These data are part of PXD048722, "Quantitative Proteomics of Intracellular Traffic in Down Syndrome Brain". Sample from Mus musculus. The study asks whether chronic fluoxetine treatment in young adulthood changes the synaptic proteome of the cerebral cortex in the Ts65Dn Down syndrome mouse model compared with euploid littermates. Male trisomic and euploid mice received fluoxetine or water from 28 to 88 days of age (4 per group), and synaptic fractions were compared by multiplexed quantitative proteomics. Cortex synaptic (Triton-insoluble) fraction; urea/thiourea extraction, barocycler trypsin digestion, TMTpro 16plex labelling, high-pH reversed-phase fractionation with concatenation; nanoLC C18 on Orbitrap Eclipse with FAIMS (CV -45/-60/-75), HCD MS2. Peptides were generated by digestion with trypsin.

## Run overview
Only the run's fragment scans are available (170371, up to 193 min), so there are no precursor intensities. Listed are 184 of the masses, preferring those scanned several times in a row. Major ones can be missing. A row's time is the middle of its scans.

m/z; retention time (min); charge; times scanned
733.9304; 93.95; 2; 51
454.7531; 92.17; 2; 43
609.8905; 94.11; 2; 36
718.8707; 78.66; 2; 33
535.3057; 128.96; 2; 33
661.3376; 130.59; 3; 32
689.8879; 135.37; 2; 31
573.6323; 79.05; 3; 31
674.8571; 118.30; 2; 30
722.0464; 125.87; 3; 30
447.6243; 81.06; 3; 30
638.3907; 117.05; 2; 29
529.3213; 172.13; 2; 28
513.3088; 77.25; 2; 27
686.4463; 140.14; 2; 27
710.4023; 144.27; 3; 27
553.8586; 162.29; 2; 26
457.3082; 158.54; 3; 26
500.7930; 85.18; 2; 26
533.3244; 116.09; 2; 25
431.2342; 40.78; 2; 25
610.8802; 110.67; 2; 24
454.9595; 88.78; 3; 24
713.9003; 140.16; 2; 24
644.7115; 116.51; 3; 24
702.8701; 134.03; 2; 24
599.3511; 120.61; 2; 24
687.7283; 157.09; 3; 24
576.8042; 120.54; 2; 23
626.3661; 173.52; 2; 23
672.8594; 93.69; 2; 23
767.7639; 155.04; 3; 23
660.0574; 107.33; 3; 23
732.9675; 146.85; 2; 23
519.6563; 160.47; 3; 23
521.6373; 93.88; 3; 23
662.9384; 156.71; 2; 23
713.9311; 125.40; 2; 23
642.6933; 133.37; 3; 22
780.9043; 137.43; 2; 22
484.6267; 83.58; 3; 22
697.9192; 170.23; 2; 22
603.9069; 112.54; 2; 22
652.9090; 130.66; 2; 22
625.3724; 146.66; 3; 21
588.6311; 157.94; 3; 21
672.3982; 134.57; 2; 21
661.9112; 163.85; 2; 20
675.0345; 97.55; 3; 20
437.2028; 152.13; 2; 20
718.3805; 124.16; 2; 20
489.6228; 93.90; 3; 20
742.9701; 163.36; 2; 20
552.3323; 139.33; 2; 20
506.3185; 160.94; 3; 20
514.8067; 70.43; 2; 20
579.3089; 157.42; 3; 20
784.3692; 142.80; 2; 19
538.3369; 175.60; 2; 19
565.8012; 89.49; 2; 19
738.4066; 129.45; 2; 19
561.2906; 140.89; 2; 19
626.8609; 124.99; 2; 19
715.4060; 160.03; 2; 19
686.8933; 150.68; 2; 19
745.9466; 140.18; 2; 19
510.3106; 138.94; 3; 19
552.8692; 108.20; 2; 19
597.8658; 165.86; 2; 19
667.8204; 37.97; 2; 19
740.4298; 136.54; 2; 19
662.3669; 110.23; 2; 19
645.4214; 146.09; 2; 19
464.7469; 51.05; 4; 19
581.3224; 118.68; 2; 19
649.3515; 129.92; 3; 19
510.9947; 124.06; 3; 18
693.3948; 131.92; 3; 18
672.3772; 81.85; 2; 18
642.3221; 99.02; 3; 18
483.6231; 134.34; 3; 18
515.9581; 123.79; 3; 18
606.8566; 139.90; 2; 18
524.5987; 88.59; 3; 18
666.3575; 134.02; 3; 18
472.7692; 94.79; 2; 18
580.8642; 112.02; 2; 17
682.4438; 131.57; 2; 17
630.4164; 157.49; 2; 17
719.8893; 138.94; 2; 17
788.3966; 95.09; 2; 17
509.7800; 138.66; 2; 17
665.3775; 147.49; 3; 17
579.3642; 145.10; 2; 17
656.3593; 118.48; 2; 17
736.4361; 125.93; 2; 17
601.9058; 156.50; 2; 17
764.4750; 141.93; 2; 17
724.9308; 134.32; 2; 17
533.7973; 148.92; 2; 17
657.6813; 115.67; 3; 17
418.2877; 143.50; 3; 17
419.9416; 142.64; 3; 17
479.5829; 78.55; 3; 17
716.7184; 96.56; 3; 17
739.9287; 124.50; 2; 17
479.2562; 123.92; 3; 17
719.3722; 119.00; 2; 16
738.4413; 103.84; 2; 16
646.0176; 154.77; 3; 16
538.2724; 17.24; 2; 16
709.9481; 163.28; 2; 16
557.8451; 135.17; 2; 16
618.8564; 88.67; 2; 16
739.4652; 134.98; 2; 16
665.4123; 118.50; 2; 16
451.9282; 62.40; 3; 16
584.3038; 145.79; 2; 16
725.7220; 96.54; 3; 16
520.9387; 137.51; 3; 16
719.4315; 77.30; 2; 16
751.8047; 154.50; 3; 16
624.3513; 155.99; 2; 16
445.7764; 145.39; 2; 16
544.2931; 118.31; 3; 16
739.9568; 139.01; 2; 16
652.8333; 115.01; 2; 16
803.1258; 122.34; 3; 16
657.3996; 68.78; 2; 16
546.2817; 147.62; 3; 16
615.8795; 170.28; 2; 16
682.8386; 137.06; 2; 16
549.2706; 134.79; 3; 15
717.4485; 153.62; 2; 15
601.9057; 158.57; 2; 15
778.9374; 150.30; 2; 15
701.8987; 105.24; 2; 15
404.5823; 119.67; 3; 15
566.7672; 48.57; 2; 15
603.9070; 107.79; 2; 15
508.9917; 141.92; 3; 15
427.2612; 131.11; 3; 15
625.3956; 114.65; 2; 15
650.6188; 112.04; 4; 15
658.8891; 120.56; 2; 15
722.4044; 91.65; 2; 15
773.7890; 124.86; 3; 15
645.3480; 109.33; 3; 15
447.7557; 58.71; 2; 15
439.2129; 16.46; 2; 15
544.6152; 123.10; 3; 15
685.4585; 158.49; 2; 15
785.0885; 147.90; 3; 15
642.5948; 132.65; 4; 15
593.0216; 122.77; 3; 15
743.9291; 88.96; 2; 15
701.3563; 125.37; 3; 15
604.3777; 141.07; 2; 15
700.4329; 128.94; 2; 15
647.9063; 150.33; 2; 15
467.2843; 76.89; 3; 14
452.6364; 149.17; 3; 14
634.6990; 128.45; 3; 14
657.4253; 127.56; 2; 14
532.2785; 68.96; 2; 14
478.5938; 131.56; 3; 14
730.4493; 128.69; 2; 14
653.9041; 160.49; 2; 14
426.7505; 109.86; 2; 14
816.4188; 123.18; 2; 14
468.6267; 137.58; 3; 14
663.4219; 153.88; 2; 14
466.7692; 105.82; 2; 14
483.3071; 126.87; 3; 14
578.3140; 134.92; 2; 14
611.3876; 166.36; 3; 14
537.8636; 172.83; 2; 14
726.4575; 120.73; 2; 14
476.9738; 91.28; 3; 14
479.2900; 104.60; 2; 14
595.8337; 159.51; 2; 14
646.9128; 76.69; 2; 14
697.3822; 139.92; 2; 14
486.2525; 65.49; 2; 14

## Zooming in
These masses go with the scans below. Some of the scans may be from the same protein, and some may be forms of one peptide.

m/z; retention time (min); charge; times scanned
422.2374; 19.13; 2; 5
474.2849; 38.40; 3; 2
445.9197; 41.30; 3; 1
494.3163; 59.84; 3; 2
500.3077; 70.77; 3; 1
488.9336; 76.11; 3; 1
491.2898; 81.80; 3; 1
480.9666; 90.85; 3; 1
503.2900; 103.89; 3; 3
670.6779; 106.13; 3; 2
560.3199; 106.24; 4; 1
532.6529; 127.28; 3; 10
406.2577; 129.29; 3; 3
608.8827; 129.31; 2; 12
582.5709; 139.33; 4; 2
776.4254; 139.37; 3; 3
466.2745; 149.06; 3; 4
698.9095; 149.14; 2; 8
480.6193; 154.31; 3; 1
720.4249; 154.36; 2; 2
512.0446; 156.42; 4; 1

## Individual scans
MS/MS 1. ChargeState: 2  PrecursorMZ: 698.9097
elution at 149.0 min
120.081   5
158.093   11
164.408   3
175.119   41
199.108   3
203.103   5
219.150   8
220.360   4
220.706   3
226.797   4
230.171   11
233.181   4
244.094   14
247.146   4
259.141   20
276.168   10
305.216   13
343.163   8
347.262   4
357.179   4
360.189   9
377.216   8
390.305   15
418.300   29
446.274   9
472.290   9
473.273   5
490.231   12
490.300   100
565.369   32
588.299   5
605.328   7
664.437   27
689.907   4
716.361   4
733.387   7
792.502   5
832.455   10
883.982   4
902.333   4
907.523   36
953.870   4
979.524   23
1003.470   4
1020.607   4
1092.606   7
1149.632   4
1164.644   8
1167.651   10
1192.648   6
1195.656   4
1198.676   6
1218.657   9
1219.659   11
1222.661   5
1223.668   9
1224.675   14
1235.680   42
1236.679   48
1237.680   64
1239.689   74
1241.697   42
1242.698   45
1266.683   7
Peak identities:
| m/z | ion |
|---|---|
| 120.08 | immonium F |
| 158.09 | y1-NH3 |
| 175.12 | y1 |
| 203.10 | internal-TT |
| 219.15 | internal-FV-CO |
| 244.09 | internal-QD |
| 247.15 | internal-FV |
| 259.14 | y2-NH3 |
| 276.17 | y2 |
| 305.22 | intact tag |
| 343.16 | internal-VQD |
| 357.18 | internal-QDL |
| 360.19 | y3-NH3 |
| 377.22 | y3 |
| 390.31 | a1 |
| 418.30 | b1 |
| 472.29 | y4-H2O |
| 473.27 | y4-NH3 |
| 490.23 | internal-FVQD |
| 490.30 | y4 |
| 565.37 | b2 |
| 588.30 | y5-NH3 |
| 605.33 | y5 |
| 664.44 | b3 |
| 689.91 | parent-H2O^2 |
| 716.36 | y6-NH3 |
| 733.39 | y6 |
| 792.50 | b4 |
| 832.46 | y7 |
| 907.52 | b5 |
| 979.52 | y8 |
| 1020.61 | b6 |
Best candidate: (+304.21)-LFVQDLTTR
Confidence in the match: confident, 99%

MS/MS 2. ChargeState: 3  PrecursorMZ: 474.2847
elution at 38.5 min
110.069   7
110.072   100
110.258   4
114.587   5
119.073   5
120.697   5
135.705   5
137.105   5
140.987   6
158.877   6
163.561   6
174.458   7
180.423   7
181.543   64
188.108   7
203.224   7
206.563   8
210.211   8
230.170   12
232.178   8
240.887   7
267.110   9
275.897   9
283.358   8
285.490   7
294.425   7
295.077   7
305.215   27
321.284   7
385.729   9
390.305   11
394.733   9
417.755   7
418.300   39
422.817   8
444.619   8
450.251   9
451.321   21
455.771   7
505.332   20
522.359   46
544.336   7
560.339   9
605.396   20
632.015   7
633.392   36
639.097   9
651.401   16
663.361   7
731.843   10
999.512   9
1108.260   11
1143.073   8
Peak identities:
| m/z | ion |
|---|---|
| 110.07 | immonium H |
| 267.11 | internal-HE |
| 305.22 | intact tag |
| 385.73 | b4^2 |
| 390.31 | a1 |
| 394.73 | y4^2 |
| 418.30 | b1 |
| 450.25 | b5^2 |
| 451.32 | y1 |
| 505.33 | b2 |
| 522.36 | y2 |
| 605.40 | a3 |
| 633.39 | b3 |
| 651.40 | y3 |
Best candidate: (+304.21)-ISQHEAK(+304.21)
Confidence in the match: confident, 99%

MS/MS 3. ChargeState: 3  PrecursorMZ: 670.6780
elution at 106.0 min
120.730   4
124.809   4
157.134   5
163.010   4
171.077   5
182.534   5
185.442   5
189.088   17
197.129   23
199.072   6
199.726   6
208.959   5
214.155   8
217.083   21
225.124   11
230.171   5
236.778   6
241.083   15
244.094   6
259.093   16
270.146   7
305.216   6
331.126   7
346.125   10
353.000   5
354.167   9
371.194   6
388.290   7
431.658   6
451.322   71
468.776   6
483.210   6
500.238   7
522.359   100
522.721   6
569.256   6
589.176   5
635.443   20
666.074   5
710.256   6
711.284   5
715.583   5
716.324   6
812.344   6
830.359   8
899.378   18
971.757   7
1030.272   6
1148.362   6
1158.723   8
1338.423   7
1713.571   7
Peak identities:
| m/z | ion |
|---|---|
| 189.09 | internal-ES-CO |
| 199.07 | internal-ES-H2O |
| 214.16 | a2 |
| 217.08 | internal-ES |
| 225.12 | b2-NH3 |
| 241.08 | internal-EE-H2O |
| 244.09 | internal-QD |
| 259.09 | internal-EE |
| 305.22 | intact tag |
| 331.13 | internal-SQD |
| 346.13 | internal-EES |
| 354.17 | b3-NH3 |
| 371.19 | b3 |
| 451.32 | y1 |
| 483.21 | b4-NH3 |
| 500.24 | b4 |
| 522.36 | y2 |
| 569.26 | b5-H2O |
| 635.44 | y3 |
| 812.34 | b7-H2O |
| 830.36 | b7 |
| 899.38 | b8-H2O |
Best candidate: QLEESQDSLSEELAK(+304.21)
Confidence in the match: probable, 90%

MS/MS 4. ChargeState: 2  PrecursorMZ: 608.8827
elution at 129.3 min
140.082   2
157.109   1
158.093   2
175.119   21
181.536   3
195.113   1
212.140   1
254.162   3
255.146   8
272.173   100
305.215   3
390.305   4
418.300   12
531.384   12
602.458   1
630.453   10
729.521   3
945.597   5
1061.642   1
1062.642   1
Peak identities:
| m/z | ion |
|---|---|
| 157.11 | y1-H2O |
| 158.09 | y1-NH3 |
| 175.12 | y1 |
| 254.16 | y2-H2O |
| 255.15 | y2-NH3 |
| 272.17 | y2 |
| 305.22 | intact tag |
| 390.31 | a1 |
| 418.30 | b1 |
| 531.38 | b2 |
| 602.46 | a3 |
| 630.45 | b3 |
| 729.52 | b4 |
| 945.60 | b6 |
Best candidate: (+304.21)-LLVVTDPR
Confidence in the match: confident, 99%

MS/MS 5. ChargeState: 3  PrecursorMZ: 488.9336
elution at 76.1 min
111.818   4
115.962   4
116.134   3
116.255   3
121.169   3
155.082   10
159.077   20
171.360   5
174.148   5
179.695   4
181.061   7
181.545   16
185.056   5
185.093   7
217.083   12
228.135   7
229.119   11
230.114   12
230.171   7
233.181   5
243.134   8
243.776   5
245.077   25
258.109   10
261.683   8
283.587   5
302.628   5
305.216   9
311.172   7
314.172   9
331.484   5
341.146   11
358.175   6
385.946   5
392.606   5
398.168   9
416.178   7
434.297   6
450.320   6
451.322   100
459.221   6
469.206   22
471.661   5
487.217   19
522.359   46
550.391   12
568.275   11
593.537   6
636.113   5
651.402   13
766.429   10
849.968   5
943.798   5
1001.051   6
Peak identities:
| m/z | ion |
|---|---|
| 159.08 | b2 |
| 217.08 | internal-DE-CO |
| 228.14 | internal-GAV |
| 229.12 | internal-LD |
| 230.11 | b3 |
| 245.08 | internal-DE |
| 258.11 | internal-GAE |
| 261.68 | y2^2 |
| 305.22 | intact tag |
| 341.15 | b4-H2O |
| 398.17 | b5-H2O |
| 416.18 | b5 |
| 434.30 | y1-NH3 |
| 451.32 | y1 |
| 459.22 | a6 |
| 469.21 | b6-H2O |
| 487.22 | b6 |
| 522.36 | y2 |
| 568.28 | b7-H2O |
| 651.40 | y3 |
| 766.43 | y4 |
Best candidate: TGAEGAVLDEAK(+304.21)
Confidence in the match: confident, 99%

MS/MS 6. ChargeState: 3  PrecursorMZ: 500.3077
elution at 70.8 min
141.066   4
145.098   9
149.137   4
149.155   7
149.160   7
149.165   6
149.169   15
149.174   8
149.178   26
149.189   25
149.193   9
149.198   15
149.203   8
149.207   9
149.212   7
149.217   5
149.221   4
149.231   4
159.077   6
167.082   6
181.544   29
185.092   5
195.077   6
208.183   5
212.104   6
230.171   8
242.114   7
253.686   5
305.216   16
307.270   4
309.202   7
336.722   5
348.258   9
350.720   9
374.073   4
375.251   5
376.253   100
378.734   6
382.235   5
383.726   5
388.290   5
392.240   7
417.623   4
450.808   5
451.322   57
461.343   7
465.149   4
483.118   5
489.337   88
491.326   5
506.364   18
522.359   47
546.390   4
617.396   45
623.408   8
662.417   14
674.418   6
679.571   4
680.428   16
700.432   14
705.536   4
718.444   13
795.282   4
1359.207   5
Peak identities:
| m/z | ion |
|---|---|
| 141.07 | internal-TG-H2O |
| 159.08 | internal-TG |
| 305.22 | intact tag |
| 348.26 | a1 |
| 376.25 | b1 |
| 382.24 | y5-H2O^2 |
| 451.32 | y1 |
| 461.34 | a2 |
| 489.34 | b2 |
| 522.36 | y2 |
| 617.40 | b3 |
| 623.41 | y3 |
| 662.42 | y4-H2O |
| 680.43 | y4 |
| 700.43 | b4-H2O |
| 718.44 | b4 |
Best candidate: (+304.21)-ALQTTGTAK(+304.21)
Confidence in the match: confident, 99%

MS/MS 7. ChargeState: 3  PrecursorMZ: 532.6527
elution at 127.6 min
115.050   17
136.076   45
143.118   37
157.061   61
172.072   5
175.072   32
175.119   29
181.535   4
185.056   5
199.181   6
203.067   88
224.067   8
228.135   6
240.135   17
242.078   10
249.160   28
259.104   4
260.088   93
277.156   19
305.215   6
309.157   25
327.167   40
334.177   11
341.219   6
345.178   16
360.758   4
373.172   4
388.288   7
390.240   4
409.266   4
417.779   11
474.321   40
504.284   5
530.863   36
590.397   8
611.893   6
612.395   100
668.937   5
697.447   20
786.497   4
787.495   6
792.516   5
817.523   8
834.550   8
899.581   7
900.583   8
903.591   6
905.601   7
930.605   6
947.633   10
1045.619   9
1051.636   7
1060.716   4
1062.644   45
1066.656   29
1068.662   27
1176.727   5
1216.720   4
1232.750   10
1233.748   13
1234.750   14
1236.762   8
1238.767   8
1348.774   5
Peak identities:
| m/z | ion |
|---|---|
| 136.08 | immonium Y |
| 175.07 | a2 |
| 175.12 | y1 |
| 185.06 | b2-H2O |
| 203.07 | b2 |
| 228.14 | internal-IN |
| 242.08 | b3-H2O |
| 249.16 | internal-IY-CO |
| 260.09 | b3 |
| 277.16 | internal-IY |
| 305.22 | intact tag |
| 334.18 | internal-GIY |
| 341.22 | internal-IIN |
| 345.18 | a4 |
| 360.76 | y3^2 |
| 373.17 | b4 |
| 390.24 | internal-IYI |
| 409.27 | y4-NH3^2 |
| 417.78 | y4^2 |
| 474.32 | y5^2 |
| 504.28 | internal-YIIN |
| 530.86 | y6^2 |
| 590.40 | y2-NH3 |
| 612.40 | y7^2 |
| 668.94 | y8^2 |
| 697.45 | y9^2 |
| 817.52 | y4-NH3 |
| 834.55 | y4 |
| 930.61 | y5-NH3 |
| 947.63 | y5 |
| 1060.72 | y6 |
Best candidate: SDGIYIINLK(+304.21)R
Confidence in the match: confident, 99%

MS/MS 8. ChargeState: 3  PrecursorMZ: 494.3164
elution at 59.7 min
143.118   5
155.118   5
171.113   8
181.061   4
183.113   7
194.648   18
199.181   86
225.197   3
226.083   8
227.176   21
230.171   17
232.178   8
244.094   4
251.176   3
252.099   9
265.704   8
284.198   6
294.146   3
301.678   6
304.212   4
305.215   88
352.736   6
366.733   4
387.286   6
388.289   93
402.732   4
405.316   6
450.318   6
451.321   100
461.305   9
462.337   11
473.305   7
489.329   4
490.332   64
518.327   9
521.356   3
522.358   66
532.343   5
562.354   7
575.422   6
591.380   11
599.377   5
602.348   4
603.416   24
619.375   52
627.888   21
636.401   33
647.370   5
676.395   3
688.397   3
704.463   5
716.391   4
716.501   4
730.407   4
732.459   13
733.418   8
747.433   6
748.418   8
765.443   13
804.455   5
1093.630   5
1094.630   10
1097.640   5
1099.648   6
Peak identities:
| m/z | ion |
|---|---|
| 305.22 | intact tag |
| 366.73 | y4-NH3^2 |
| 451.32 | y1 |
| 522.36 | y2 |
| 562.35 | b3 |
| 704.46 | a5 |
| 732.46 | b5 |
Best candidate: (+304.21)-GSLVANLAK(+304.21)
Confidence in the match: possible, 40%
Could also be: (+304.21)-GSLVALNAK(+304.21) [unlikely, 5%]; another sequence or form [possible, 55%]
These differ by one swap of neighbours.

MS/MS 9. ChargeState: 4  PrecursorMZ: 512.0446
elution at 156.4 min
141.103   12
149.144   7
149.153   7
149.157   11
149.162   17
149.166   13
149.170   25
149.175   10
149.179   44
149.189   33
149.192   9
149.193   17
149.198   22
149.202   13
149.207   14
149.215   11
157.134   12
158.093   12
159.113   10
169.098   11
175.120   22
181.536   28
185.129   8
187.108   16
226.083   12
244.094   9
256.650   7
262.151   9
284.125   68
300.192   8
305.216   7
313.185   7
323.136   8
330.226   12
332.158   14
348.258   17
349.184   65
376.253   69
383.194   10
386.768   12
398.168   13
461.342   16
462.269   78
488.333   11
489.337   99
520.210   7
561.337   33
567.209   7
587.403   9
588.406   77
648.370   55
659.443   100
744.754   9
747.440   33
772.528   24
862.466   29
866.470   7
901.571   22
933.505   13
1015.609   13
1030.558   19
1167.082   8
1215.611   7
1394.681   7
Peak identities:
| m/z | ion |
|---|---|
| 141.10 | internal-PA-CO |
| 157.13 | internal-AI-CO |
| 158.09 | y1-NH3 |
| 159.11 | internal-VS-CO |
| 169.10 | internal-PA |
| 175.12 | y1 |
| 185.13 | internal-AI |
| 187.11 | internal-VS |
| 226.08 | internal-EN-H2O |
| 244.09 | internal-EN |
| 262.15 | y2 |
| 284.13 | internal-PAD |
| 300.19 | internal-SVI |
| 305.22 | intact tag |
| 332.16 | y3-NH3 |
| 348.26 | a1 |
| 349.18 | y3 |
| 376.25 | b1 |
| 383.19 | internal-PADV |
| 398.17 | internal-NPAD |
| 461.34 | a2 |
| 462.27 | y4 |
| 489.34 | b2 |
| 561.34 | y5 |
| 588.41 | b3 |
| 648.37 | y6 |
| 659.44 | b4 |
| 747.44 | y7 |
| 772.53 | b5 |
| 862.47 | y8 |
| 901.57 | b6 |
| 933.51 | y9 |
| 1015.61 | b7 |
| 1030.56 | y10 |
Best candidate: (+304.21)-AIVAIENPADVSVISSR
Confidence in the match: confident, 99%

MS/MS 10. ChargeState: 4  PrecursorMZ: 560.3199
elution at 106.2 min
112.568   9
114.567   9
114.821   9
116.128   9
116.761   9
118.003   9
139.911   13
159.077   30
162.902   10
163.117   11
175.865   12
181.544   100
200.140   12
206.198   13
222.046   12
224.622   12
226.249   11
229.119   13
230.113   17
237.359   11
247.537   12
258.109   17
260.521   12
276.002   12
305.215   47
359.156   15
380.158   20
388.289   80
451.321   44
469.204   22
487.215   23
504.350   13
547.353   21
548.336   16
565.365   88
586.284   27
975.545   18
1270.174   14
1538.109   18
Against scan 5, this peptide measures about 773.47 Da heavier. The peaks in common include scan 5's b2, b3, b6 and y1.
Peak identities:
| m/z | ion |
|---|---|
| 159.08 | b2 |
| 230.11 | b3 |
| 258.11 | internal-GAE |
| 305.22 | intact tag |
| 359.16 | b4 |
| 451.32 | y1 |
| 469.20 | b6-H2O |
| 487.22 | b6 |
| 547.35 | y2-H2O |
| 548.34 | y2-NH3 |
| 565.37 | y2 |
| 586.28 | b7 |
Best candidate: TGAEGAVLDEAK(+304.21)NINK(+304.21)
Confidence in the match: probable, 90%

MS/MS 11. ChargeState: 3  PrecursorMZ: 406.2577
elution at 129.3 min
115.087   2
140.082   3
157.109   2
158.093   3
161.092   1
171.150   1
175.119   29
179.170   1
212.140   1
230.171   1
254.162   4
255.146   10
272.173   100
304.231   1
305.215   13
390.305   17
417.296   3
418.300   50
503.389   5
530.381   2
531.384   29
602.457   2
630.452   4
Same neutral mass as scan 4, at another charge and at about the same time. Recurring here: that scan's b1, b2, b3, y1 and y2.
Peak identities:
| m/z | ion |
|---|---|
| 157.11 | y1-H2O |
| 158.09 | y1-NH3 |
| 175.12 | y1 |
| 254.16 | y2-H2O |
| 255.15 | y2-NH3 |
| 272.17 | y2 |
| 305.22 | intact tag |
| 390.31 | a1 |
| 418.30 | b1 |
| 503.39 | a2 |
| 531.38 | b2 |
| 602.46 | a3 |
| 630.45 | b3 |
Best candidate: (+304.21)-LLVVTDPR
Confidence in the match: confident, 98%

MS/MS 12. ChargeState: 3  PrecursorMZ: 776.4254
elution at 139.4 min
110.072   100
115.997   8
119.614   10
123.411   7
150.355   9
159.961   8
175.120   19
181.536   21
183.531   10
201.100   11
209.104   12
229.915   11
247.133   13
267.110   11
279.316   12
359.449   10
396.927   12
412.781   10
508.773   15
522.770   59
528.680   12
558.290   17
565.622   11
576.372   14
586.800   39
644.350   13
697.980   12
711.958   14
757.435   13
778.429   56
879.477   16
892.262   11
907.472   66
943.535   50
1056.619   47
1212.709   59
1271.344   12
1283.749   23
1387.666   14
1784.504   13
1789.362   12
Peak identities:
| m/z | ion |
|---|---|
| 110.07 | immonium H |
| 175.12 | y1 |
| 209.10 | internal-HA |
| 267.11 | internal-EH |
| 522.77 | b7^2 |
| 558.29 | b8^2 |
| 576.37 | b3 |
| 586.80 | b9^2 |
| 644.35 | y6 |
| 757.44 | y7 |
| 778.43 | b5 |
| 879.48 | a6 |
| 907.47 | b6 |
| 943.54 | y9 |
| 1056.62 | y10 |
| 1212.71 | y12 |
| 1283.75 | y13 |
Best candidate: (+304.21)-GTLSDEHAGVISVLAQQAAR
Confidence in the match: confident, 99%

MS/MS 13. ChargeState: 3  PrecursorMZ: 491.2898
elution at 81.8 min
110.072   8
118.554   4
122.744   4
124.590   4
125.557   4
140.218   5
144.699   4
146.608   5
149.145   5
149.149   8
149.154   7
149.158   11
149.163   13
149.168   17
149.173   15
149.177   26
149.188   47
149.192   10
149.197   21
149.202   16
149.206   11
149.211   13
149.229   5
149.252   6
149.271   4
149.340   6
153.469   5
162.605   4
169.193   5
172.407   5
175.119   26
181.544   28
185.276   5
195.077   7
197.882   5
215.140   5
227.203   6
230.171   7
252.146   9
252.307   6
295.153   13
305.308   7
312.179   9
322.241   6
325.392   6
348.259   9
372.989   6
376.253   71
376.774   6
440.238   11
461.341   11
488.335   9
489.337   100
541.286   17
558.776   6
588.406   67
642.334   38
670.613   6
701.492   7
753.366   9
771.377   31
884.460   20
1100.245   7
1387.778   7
Peak identities:
| m/z | ion |
|---|---|
| 110.07 | immonium H |
| 175.12 | y1 |
| 295.15 | y2-NH3 |
| 312.18 | y2 |
| 348.26 | a1 |
| 376.25 | b1 |
| 440.24 | y3 |
| 461.34 | a2 |
| 489.34 | b2 |
| 541.29 | y4 |
| 588.41 | b3 |
| 642.33 | y5 |
| 701.49 | b4 |
| 753.37 | y6-H2O |
| 771.38 | y6 |
| 884.46 | y7 |
Best candidate: (+304.21)-AIVLETTQHR
Confidence in the match: confident, 99%

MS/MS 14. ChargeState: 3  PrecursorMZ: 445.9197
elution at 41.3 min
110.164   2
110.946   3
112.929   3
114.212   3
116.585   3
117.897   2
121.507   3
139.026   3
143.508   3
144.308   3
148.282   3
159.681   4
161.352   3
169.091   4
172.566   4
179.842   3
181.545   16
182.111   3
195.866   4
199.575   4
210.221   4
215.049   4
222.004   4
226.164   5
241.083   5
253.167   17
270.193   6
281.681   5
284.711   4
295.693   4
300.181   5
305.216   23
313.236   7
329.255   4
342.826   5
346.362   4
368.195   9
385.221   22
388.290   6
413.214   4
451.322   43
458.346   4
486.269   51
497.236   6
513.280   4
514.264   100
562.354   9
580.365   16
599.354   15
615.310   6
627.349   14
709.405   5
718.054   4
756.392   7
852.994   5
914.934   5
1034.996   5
Peak identities:
| m/z | ion |
|---|---|
| 226.16 | y1^2 |
| 253.17 | b2-NH3 |
| 270.19 | b2 |
| 281.68 | y2-H2O^2 |
| 305.22 | intact tag |
| 368.20 | b3-NH3 |
| 385.22 | b3 |
| 451.32 | y1 |
| 486.27 | a4 |
| 497.24 | b4-NH3 |
| 514.26 | b4 |
| 562.35 | y2-H2O |
| 580.37 | y2 |
| 599.35 | a5 |
| 627.35 | b5 |
| 709.41 | y3 |
| 756.39 | b6 |
Best candidate: LRDEIEEK(+304.21)
Confidence in the match: confident, 99%

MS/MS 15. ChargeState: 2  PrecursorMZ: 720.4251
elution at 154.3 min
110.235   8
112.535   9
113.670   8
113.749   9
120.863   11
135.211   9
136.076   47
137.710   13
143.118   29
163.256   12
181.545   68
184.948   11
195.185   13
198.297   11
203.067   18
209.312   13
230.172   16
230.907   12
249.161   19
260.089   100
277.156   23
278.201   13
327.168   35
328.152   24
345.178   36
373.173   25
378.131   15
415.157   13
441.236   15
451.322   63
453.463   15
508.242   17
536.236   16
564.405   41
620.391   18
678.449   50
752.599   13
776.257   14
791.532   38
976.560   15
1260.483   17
Relative to scan 7, this peptide measures about 156.10 Da lighter. Recurring here: that scan's b2, b3 and b4. Shifted by that mass: scan 7's y4 to 678.45 (y3 here), y5 to 791.53 (y4 here).
Peak identities:
| m/z | ion |
|---|---|
| 136.08 | immonium Y |
| 203.07 | b2 |
| 249.16 | internal-IY-CO |
| 260.09 | b3 |
| 277.16 | internal-IY |
| 345.18 | a4 |
| 373.17 | b4 |
| 451.32 | y1 |
| 508.24 | a5 |
| 536.24 | b5 |
| 564.41 | y2 |
| 678.45 | y3 |
| 791.53 | y4 |
Best candidate: SDGIYIINLK(+304.21)
Confidence in the match: confident, 99%

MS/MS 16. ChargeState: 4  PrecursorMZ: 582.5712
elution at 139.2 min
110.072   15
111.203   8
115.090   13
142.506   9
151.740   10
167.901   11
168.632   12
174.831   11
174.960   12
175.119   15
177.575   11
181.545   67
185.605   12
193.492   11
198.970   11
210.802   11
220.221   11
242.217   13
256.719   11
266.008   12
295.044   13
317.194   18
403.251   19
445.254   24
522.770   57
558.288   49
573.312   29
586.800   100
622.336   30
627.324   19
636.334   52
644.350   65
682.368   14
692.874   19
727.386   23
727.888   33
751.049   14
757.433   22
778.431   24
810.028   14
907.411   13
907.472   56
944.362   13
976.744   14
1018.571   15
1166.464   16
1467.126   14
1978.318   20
The same neutral mass as scan 12, in a different charge state and at about the same time. The peaks in common include that scan's b5, b6, b7^2, b8^2, b9^2, y1, y6 and y7.
Peak identities:
| m/z | ion |
|---|---|
| 110.07 | immonium H |
| 175.12 | y1 |
| 317.19 | y3 |
| 445.25 | y4 |
| 522.77 | b7^2 |
| 558.29 | b8^2 |
| 573.31 | y5 |
| 586.80 | b9^2 |
| 622.34 | y18^3 |
| 627.32 | y6-NH3 |
| 636.33 | b10^2 |
| 644.35 | y6 |
| 692.87 | b11^2 |
| 727.39 | b12-H2O^2 |
| 727.89 | b12-H2O^2 M+1 |
| 757.43 | y7 |
| 778.43 | b5 |
| 907.47 | b6 |
Best candidate: (+304.21)-GTLSDEHAGVISVLAQQAAR
Confidence in the match: confident, 99%

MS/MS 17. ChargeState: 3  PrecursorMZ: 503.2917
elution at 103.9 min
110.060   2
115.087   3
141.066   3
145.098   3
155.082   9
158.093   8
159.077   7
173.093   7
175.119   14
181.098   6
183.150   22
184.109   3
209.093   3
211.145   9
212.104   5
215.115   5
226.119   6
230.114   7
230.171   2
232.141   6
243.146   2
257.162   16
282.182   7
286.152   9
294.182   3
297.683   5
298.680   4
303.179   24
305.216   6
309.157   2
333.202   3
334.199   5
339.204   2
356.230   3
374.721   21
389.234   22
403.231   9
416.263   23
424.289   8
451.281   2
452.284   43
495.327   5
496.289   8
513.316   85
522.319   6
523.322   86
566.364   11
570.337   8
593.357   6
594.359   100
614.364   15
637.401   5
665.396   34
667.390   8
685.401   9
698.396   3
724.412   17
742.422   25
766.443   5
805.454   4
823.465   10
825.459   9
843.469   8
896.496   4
Peak identities:
| m/z | ion |
|---|---|
| 141.07 | internal-TG-H2O |
| 145.10 | internal-AT-CO |
| 155.08 | internal-AT-H2O |
| 158.09 | y1-NH3 |
| 159.08 | internal-TG |
| 173.09 | internal-AT |
| 175.12 | y1 |
| 183.15 | internal-PI-CO |
| 211.15 | internal-PI |
| 212.10 | internal-ATG-H2O |
| 215.12 | y2-NH3 |
| 230.11 | internal-ATG |
| 232.14 | y2 |
| 257.16 | y5^2 |
| 282.18 | internal-PIA |
| 286.15 | y3-NH3 |
| 298.68 | y6-H2O^2 |
| 303.18 | y3 |
| 305.22 | intact tag |
| 334.20 | y7-H2O^2 |
| 339.20 | internal-PIAG |
| 416.26 | y4 |
| 424.29 | a1 |
| 452.28 | b1 |
| 495.33 | a2 |
| 496.29 | y5-NH3 |
| 513.32 | y5 |
| 523.32 | b2 |
| 566.36 | a3 |
| 594.36 | b3 |
| 614.36 | y6 |
| 637.40 | a4 |
| 665.40 | b4 |
| 667.39 | y7-H2O |
| 685.40 | y7 |
| 724.41 | y8-H2O |
| 742.42 | y8 |
| 766.44 | b5 |
| 805.45 | b6-H2O |
| 823.47 | b6 |
| 825.46 | y9-H2O |
| 843.47 | y9 |
| 896.50 | y10-H2O |
Best candidate: (+304.21)-FAAATGATPIAGR
Confidence in the match: confident, 99%

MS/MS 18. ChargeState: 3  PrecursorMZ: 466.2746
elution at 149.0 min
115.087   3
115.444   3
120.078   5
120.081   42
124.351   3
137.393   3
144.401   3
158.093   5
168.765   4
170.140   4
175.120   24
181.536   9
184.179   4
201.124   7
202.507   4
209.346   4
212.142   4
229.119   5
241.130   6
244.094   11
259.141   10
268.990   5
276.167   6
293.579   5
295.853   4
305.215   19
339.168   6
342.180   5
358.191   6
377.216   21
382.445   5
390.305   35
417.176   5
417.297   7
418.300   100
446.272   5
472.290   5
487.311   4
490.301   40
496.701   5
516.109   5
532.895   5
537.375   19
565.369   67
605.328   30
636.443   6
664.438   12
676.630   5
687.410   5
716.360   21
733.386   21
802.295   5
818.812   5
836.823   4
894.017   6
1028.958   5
Same neutral mass as scan 1, in a different charge state and at about the same time. Shared peaks include that scan's b2, b3, y1, y2, y3, y4, y5 and y6.
Peak identities:
| m/z | ion |
|---|---|
| 120.08 | immonium F |
| 158.09 | y1-NH3 |
| 175.12 | y1 |
| 201.12 | internal-DL-CO |
| 229.12 | internal-DL |
| 244.09 | internal-QD |
| 259.14 | y2-NH3 |
| 276.17 | y2 |
| 305.22 | intact tag |
| 358.19 | y6-H2O^2 |
| 377.22 | y3 |
| 390.31 | a1 |
| 418.30 | b1 |
| 472.29 | y4-H2O |
| 490.30 | y4 |
| 537.38 | a2 |
| 565.37 | b2 |
| 605.33 | y5 |
| 636.44 | a3 |
| 664.44 | b3 |
| 716.36 | y6-NH3 |
| 733.39 | y6 |
Best candidate: (+304.21)-LFVQDLTTR
Confidence in the match: confident, 99%

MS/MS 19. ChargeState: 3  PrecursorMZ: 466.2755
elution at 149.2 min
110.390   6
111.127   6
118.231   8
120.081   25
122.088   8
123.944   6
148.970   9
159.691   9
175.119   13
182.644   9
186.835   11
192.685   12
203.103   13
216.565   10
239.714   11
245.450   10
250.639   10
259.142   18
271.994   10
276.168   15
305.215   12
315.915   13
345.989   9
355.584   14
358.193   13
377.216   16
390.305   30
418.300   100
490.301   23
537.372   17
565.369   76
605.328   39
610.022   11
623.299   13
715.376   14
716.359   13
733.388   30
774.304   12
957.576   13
Same neutral mass as scan 1, in a different charge state and at about the same time. The peaks in common include scan 1's b1, b2, y1, y2, y3, y4, y5 and y6.
Peak identities:
| m/z | ion |
|---|---|
| 120.08 | immonium F |
| 175.12 | y1 |
| 203.10 | internal-TT |
| 259.14 | y2-NH3 |
| 276.17 | y2 |
| 305.22 | intact tag |
| 358.19 | y6-H2O^2 |
| 377.22 | y3 |
| 390.31 | a1 |
| 418.30 | b1 |
| 490.30 | y4 |
| 537.37 | a2 |
| 565.37 | b2 |
| 605.33 | y5 |
| 715.38 | y6-H2O |
| 716.36 | y6-NH3 |
| 733.39 | y6 |
Best candidate: (+304.21)-LFVQDLTTR
Confidence in the match: confident, 99%

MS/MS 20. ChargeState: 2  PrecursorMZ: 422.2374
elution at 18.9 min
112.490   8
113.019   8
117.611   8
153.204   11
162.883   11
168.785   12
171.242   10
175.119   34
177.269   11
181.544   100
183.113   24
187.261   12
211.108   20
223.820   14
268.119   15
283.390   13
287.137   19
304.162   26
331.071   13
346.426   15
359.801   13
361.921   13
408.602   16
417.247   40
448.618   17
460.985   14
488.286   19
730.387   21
Peak identities: -
Best candidate: no confident match

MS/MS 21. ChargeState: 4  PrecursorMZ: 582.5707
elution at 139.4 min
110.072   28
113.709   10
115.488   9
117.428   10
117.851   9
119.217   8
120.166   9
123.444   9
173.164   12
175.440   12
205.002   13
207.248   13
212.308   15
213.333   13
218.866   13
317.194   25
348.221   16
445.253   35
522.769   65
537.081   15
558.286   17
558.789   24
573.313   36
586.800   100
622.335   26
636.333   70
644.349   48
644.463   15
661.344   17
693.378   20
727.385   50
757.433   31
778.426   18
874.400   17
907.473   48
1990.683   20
Same neutral mass as scan 12, at another charge and at about the same time. The peaks in common include scan 12's b5, b6, b7^2, b8^2, b9^2, y6 and y7.
Peak identities:
| m/z | ion |
|---|---|
| 110.07 | immonium H |
| 317.19 | y3 |
| 445.25 | y4 |
| 522.77 | b7^2 |
| 558.29 | b8^2 |
| 573.31 | y5 |
| 586.80 | b9^2 |
| 622.34 | y18^3 |
| 636.33 | b10^2 |
| 644.35 | y6 |
| 727.39 | b12-H2O^2 |
| 757.43 | y7 |
| 778.43 | b5 |
| 907.47 | b6 |
Best candidate: (+304.21)-GTLSDEHAGVISVLAQQAAR
Confidence in the match: confident, 99%

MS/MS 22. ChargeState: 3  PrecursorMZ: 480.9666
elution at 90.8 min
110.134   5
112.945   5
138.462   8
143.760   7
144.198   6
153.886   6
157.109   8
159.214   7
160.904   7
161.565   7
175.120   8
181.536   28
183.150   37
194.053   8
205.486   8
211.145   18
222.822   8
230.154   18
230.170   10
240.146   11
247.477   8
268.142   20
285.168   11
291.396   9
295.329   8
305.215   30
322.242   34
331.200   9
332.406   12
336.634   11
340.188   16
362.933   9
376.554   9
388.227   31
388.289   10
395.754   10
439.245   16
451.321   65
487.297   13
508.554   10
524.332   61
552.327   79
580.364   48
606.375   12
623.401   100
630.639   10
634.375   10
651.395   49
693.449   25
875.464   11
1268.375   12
Peak identities:
| m/z | ion |
|---|---|
| 268.14 | b2-NH3 |
| 285.17 | b2 |
| 305.22 | intact tag |
| 340.19 | internal-PLE |
| 395.75 | y4^2 |
| 439.25 | b4 |
| 451.32 | y1 |
| 524.33 | a5 |
| 552.33 | b5 |
| 580.36 | y2 |
| 623.40 | a6 |
| 634.38 | b6-NH3 |
| 651.40 | b6 |
| 693.45 | y3 |
Best candidate: RQPGLVPLEK(+304.21)
Confidence in the match: confident, 99%

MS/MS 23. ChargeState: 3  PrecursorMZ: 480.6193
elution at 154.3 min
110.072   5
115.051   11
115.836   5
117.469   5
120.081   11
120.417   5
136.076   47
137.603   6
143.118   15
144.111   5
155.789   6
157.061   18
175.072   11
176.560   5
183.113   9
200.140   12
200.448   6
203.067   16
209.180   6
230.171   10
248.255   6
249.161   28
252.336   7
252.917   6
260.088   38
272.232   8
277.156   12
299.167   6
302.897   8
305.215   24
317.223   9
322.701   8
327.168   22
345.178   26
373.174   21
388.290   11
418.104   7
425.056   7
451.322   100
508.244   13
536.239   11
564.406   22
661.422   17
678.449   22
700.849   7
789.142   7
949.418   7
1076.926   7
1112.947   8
The same neutral mass as scan 15, at another charge and at about the same time. The peaks in common include scan 15's b2, b3, b4, b5, y1, y2 and y3.
Peak identities:
| m/z | ion |
|---|---|
| 136.08 | immonium Y |
| 175.07 | a2 |
| 203.07 | b2 |
| 249.16 | internal-IY-CO |
| 260.09 | b3 |
| 277.16 | internal-IY |
| 305.22 | intact tag |
| 345.18 | a4 |
| 373.17 | b4 |
| 451.32 | y1 |
| 508.24 | a5 |
| 536.24 | b5 |
| 564.41 | y2 |
| 661.42 | y3-NH3 |
| 678.45 | y3 |
Best candidate: SDGIYIINLK(+304.21)
Confidence in the match: confident, 99%

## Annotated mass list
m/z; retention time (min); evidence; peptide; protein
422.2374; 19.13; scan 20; unknown; -
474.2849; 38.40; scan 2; (+304.21)-ISQHEAK(+304.21); Kif5c (or a close relative)
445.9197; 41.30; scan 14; LRDEIEEK(+304.21); Kif5c
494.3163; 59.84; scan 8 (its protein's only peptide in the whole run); (+304.21)-GSLVANLAK(+304.21) (only a guess); Pcdhb9, if the peptide is right (rests on one peptide)
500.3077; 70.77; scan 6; (+304.21)-ALQTTGTAK(+304.21); Nup98
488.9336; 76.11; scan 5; TGAEGAVLDEAK(+304.21); Kif5c (or a close relative)
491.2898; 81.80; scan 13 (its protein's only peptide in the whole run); (+304.21)-AIVLETTQHR; Cx3cl1 (rests on one peptide)
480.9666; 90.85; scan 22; RQPGLVPLEK(+304.21); Nup98
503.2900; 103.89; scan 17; (+304.21)-FAAATGATPIAGR; Rpsa
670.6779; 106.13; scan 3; QLEESQDSLSEELAK(+304.21); Kif5c
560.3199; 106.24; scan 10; TGAEGAVLDEAK(+304.21)NINK(+304.21); Kif5c (or a close relative)
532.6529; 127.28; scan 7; SDGIYIINLK(+304.21)R; Rpsa
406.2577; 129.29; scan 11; (+304.21)-LLVVTDPR; Rpsa
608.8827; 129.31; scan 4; (+304.21)-LLVVTDPR; Rpsa
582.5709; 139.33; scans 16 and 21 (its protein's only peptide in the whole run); (+304.21)-GTLSDEHAGVISVLAQQAAR; Lamtor5 (rests on one peptide)
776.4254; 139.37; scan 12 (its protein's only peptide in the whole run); (+304.21)-GTLSDEHAGVISVLAQQAAR; Lamtor5 (rests on one peptide)
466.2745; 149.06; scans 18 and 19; (+304.21)-LFVQDLTTR; Kif5c
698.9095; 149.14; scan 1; (+304.21)-LFVQDLTTR; Kif5c
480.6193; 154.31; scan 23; SDGIYIINLK(+304.21); Rpsa
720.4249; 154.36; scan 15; SDGIYIINLK(+304.21); Rpsa
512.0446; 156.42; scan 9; (+304.21)-AIVAIENPADVSVISSR; Rpsa

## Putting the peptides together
- Scans 1, 2, 3, 5, 10, 14, 18 and 19: 6 peptides of Kinesin heavy chain isoform 5C (Kif5c, P28738). These scans cover residues 242-257, 632-638, 655-669, 720-727 and 803-811 of its 956 residues. 3 of the peptides could also come from a close relative.
- Scans 4, 7, 9, 11, 15, 17 and 23: 5 peptides of Small ribosomal subunit protein uS2 (Rpsa, P14206). These scans cover residues 43-53, 64-80, 90-102 and 121-128 of its 295 residues.
- Scans 6 and 22: 2 peptides of Nuclear pore complex protein Nup98-Nup96 (Nup98, Q6PFD9). These scans cover residues 564-572 and 1112-1121 of its 1816 residues.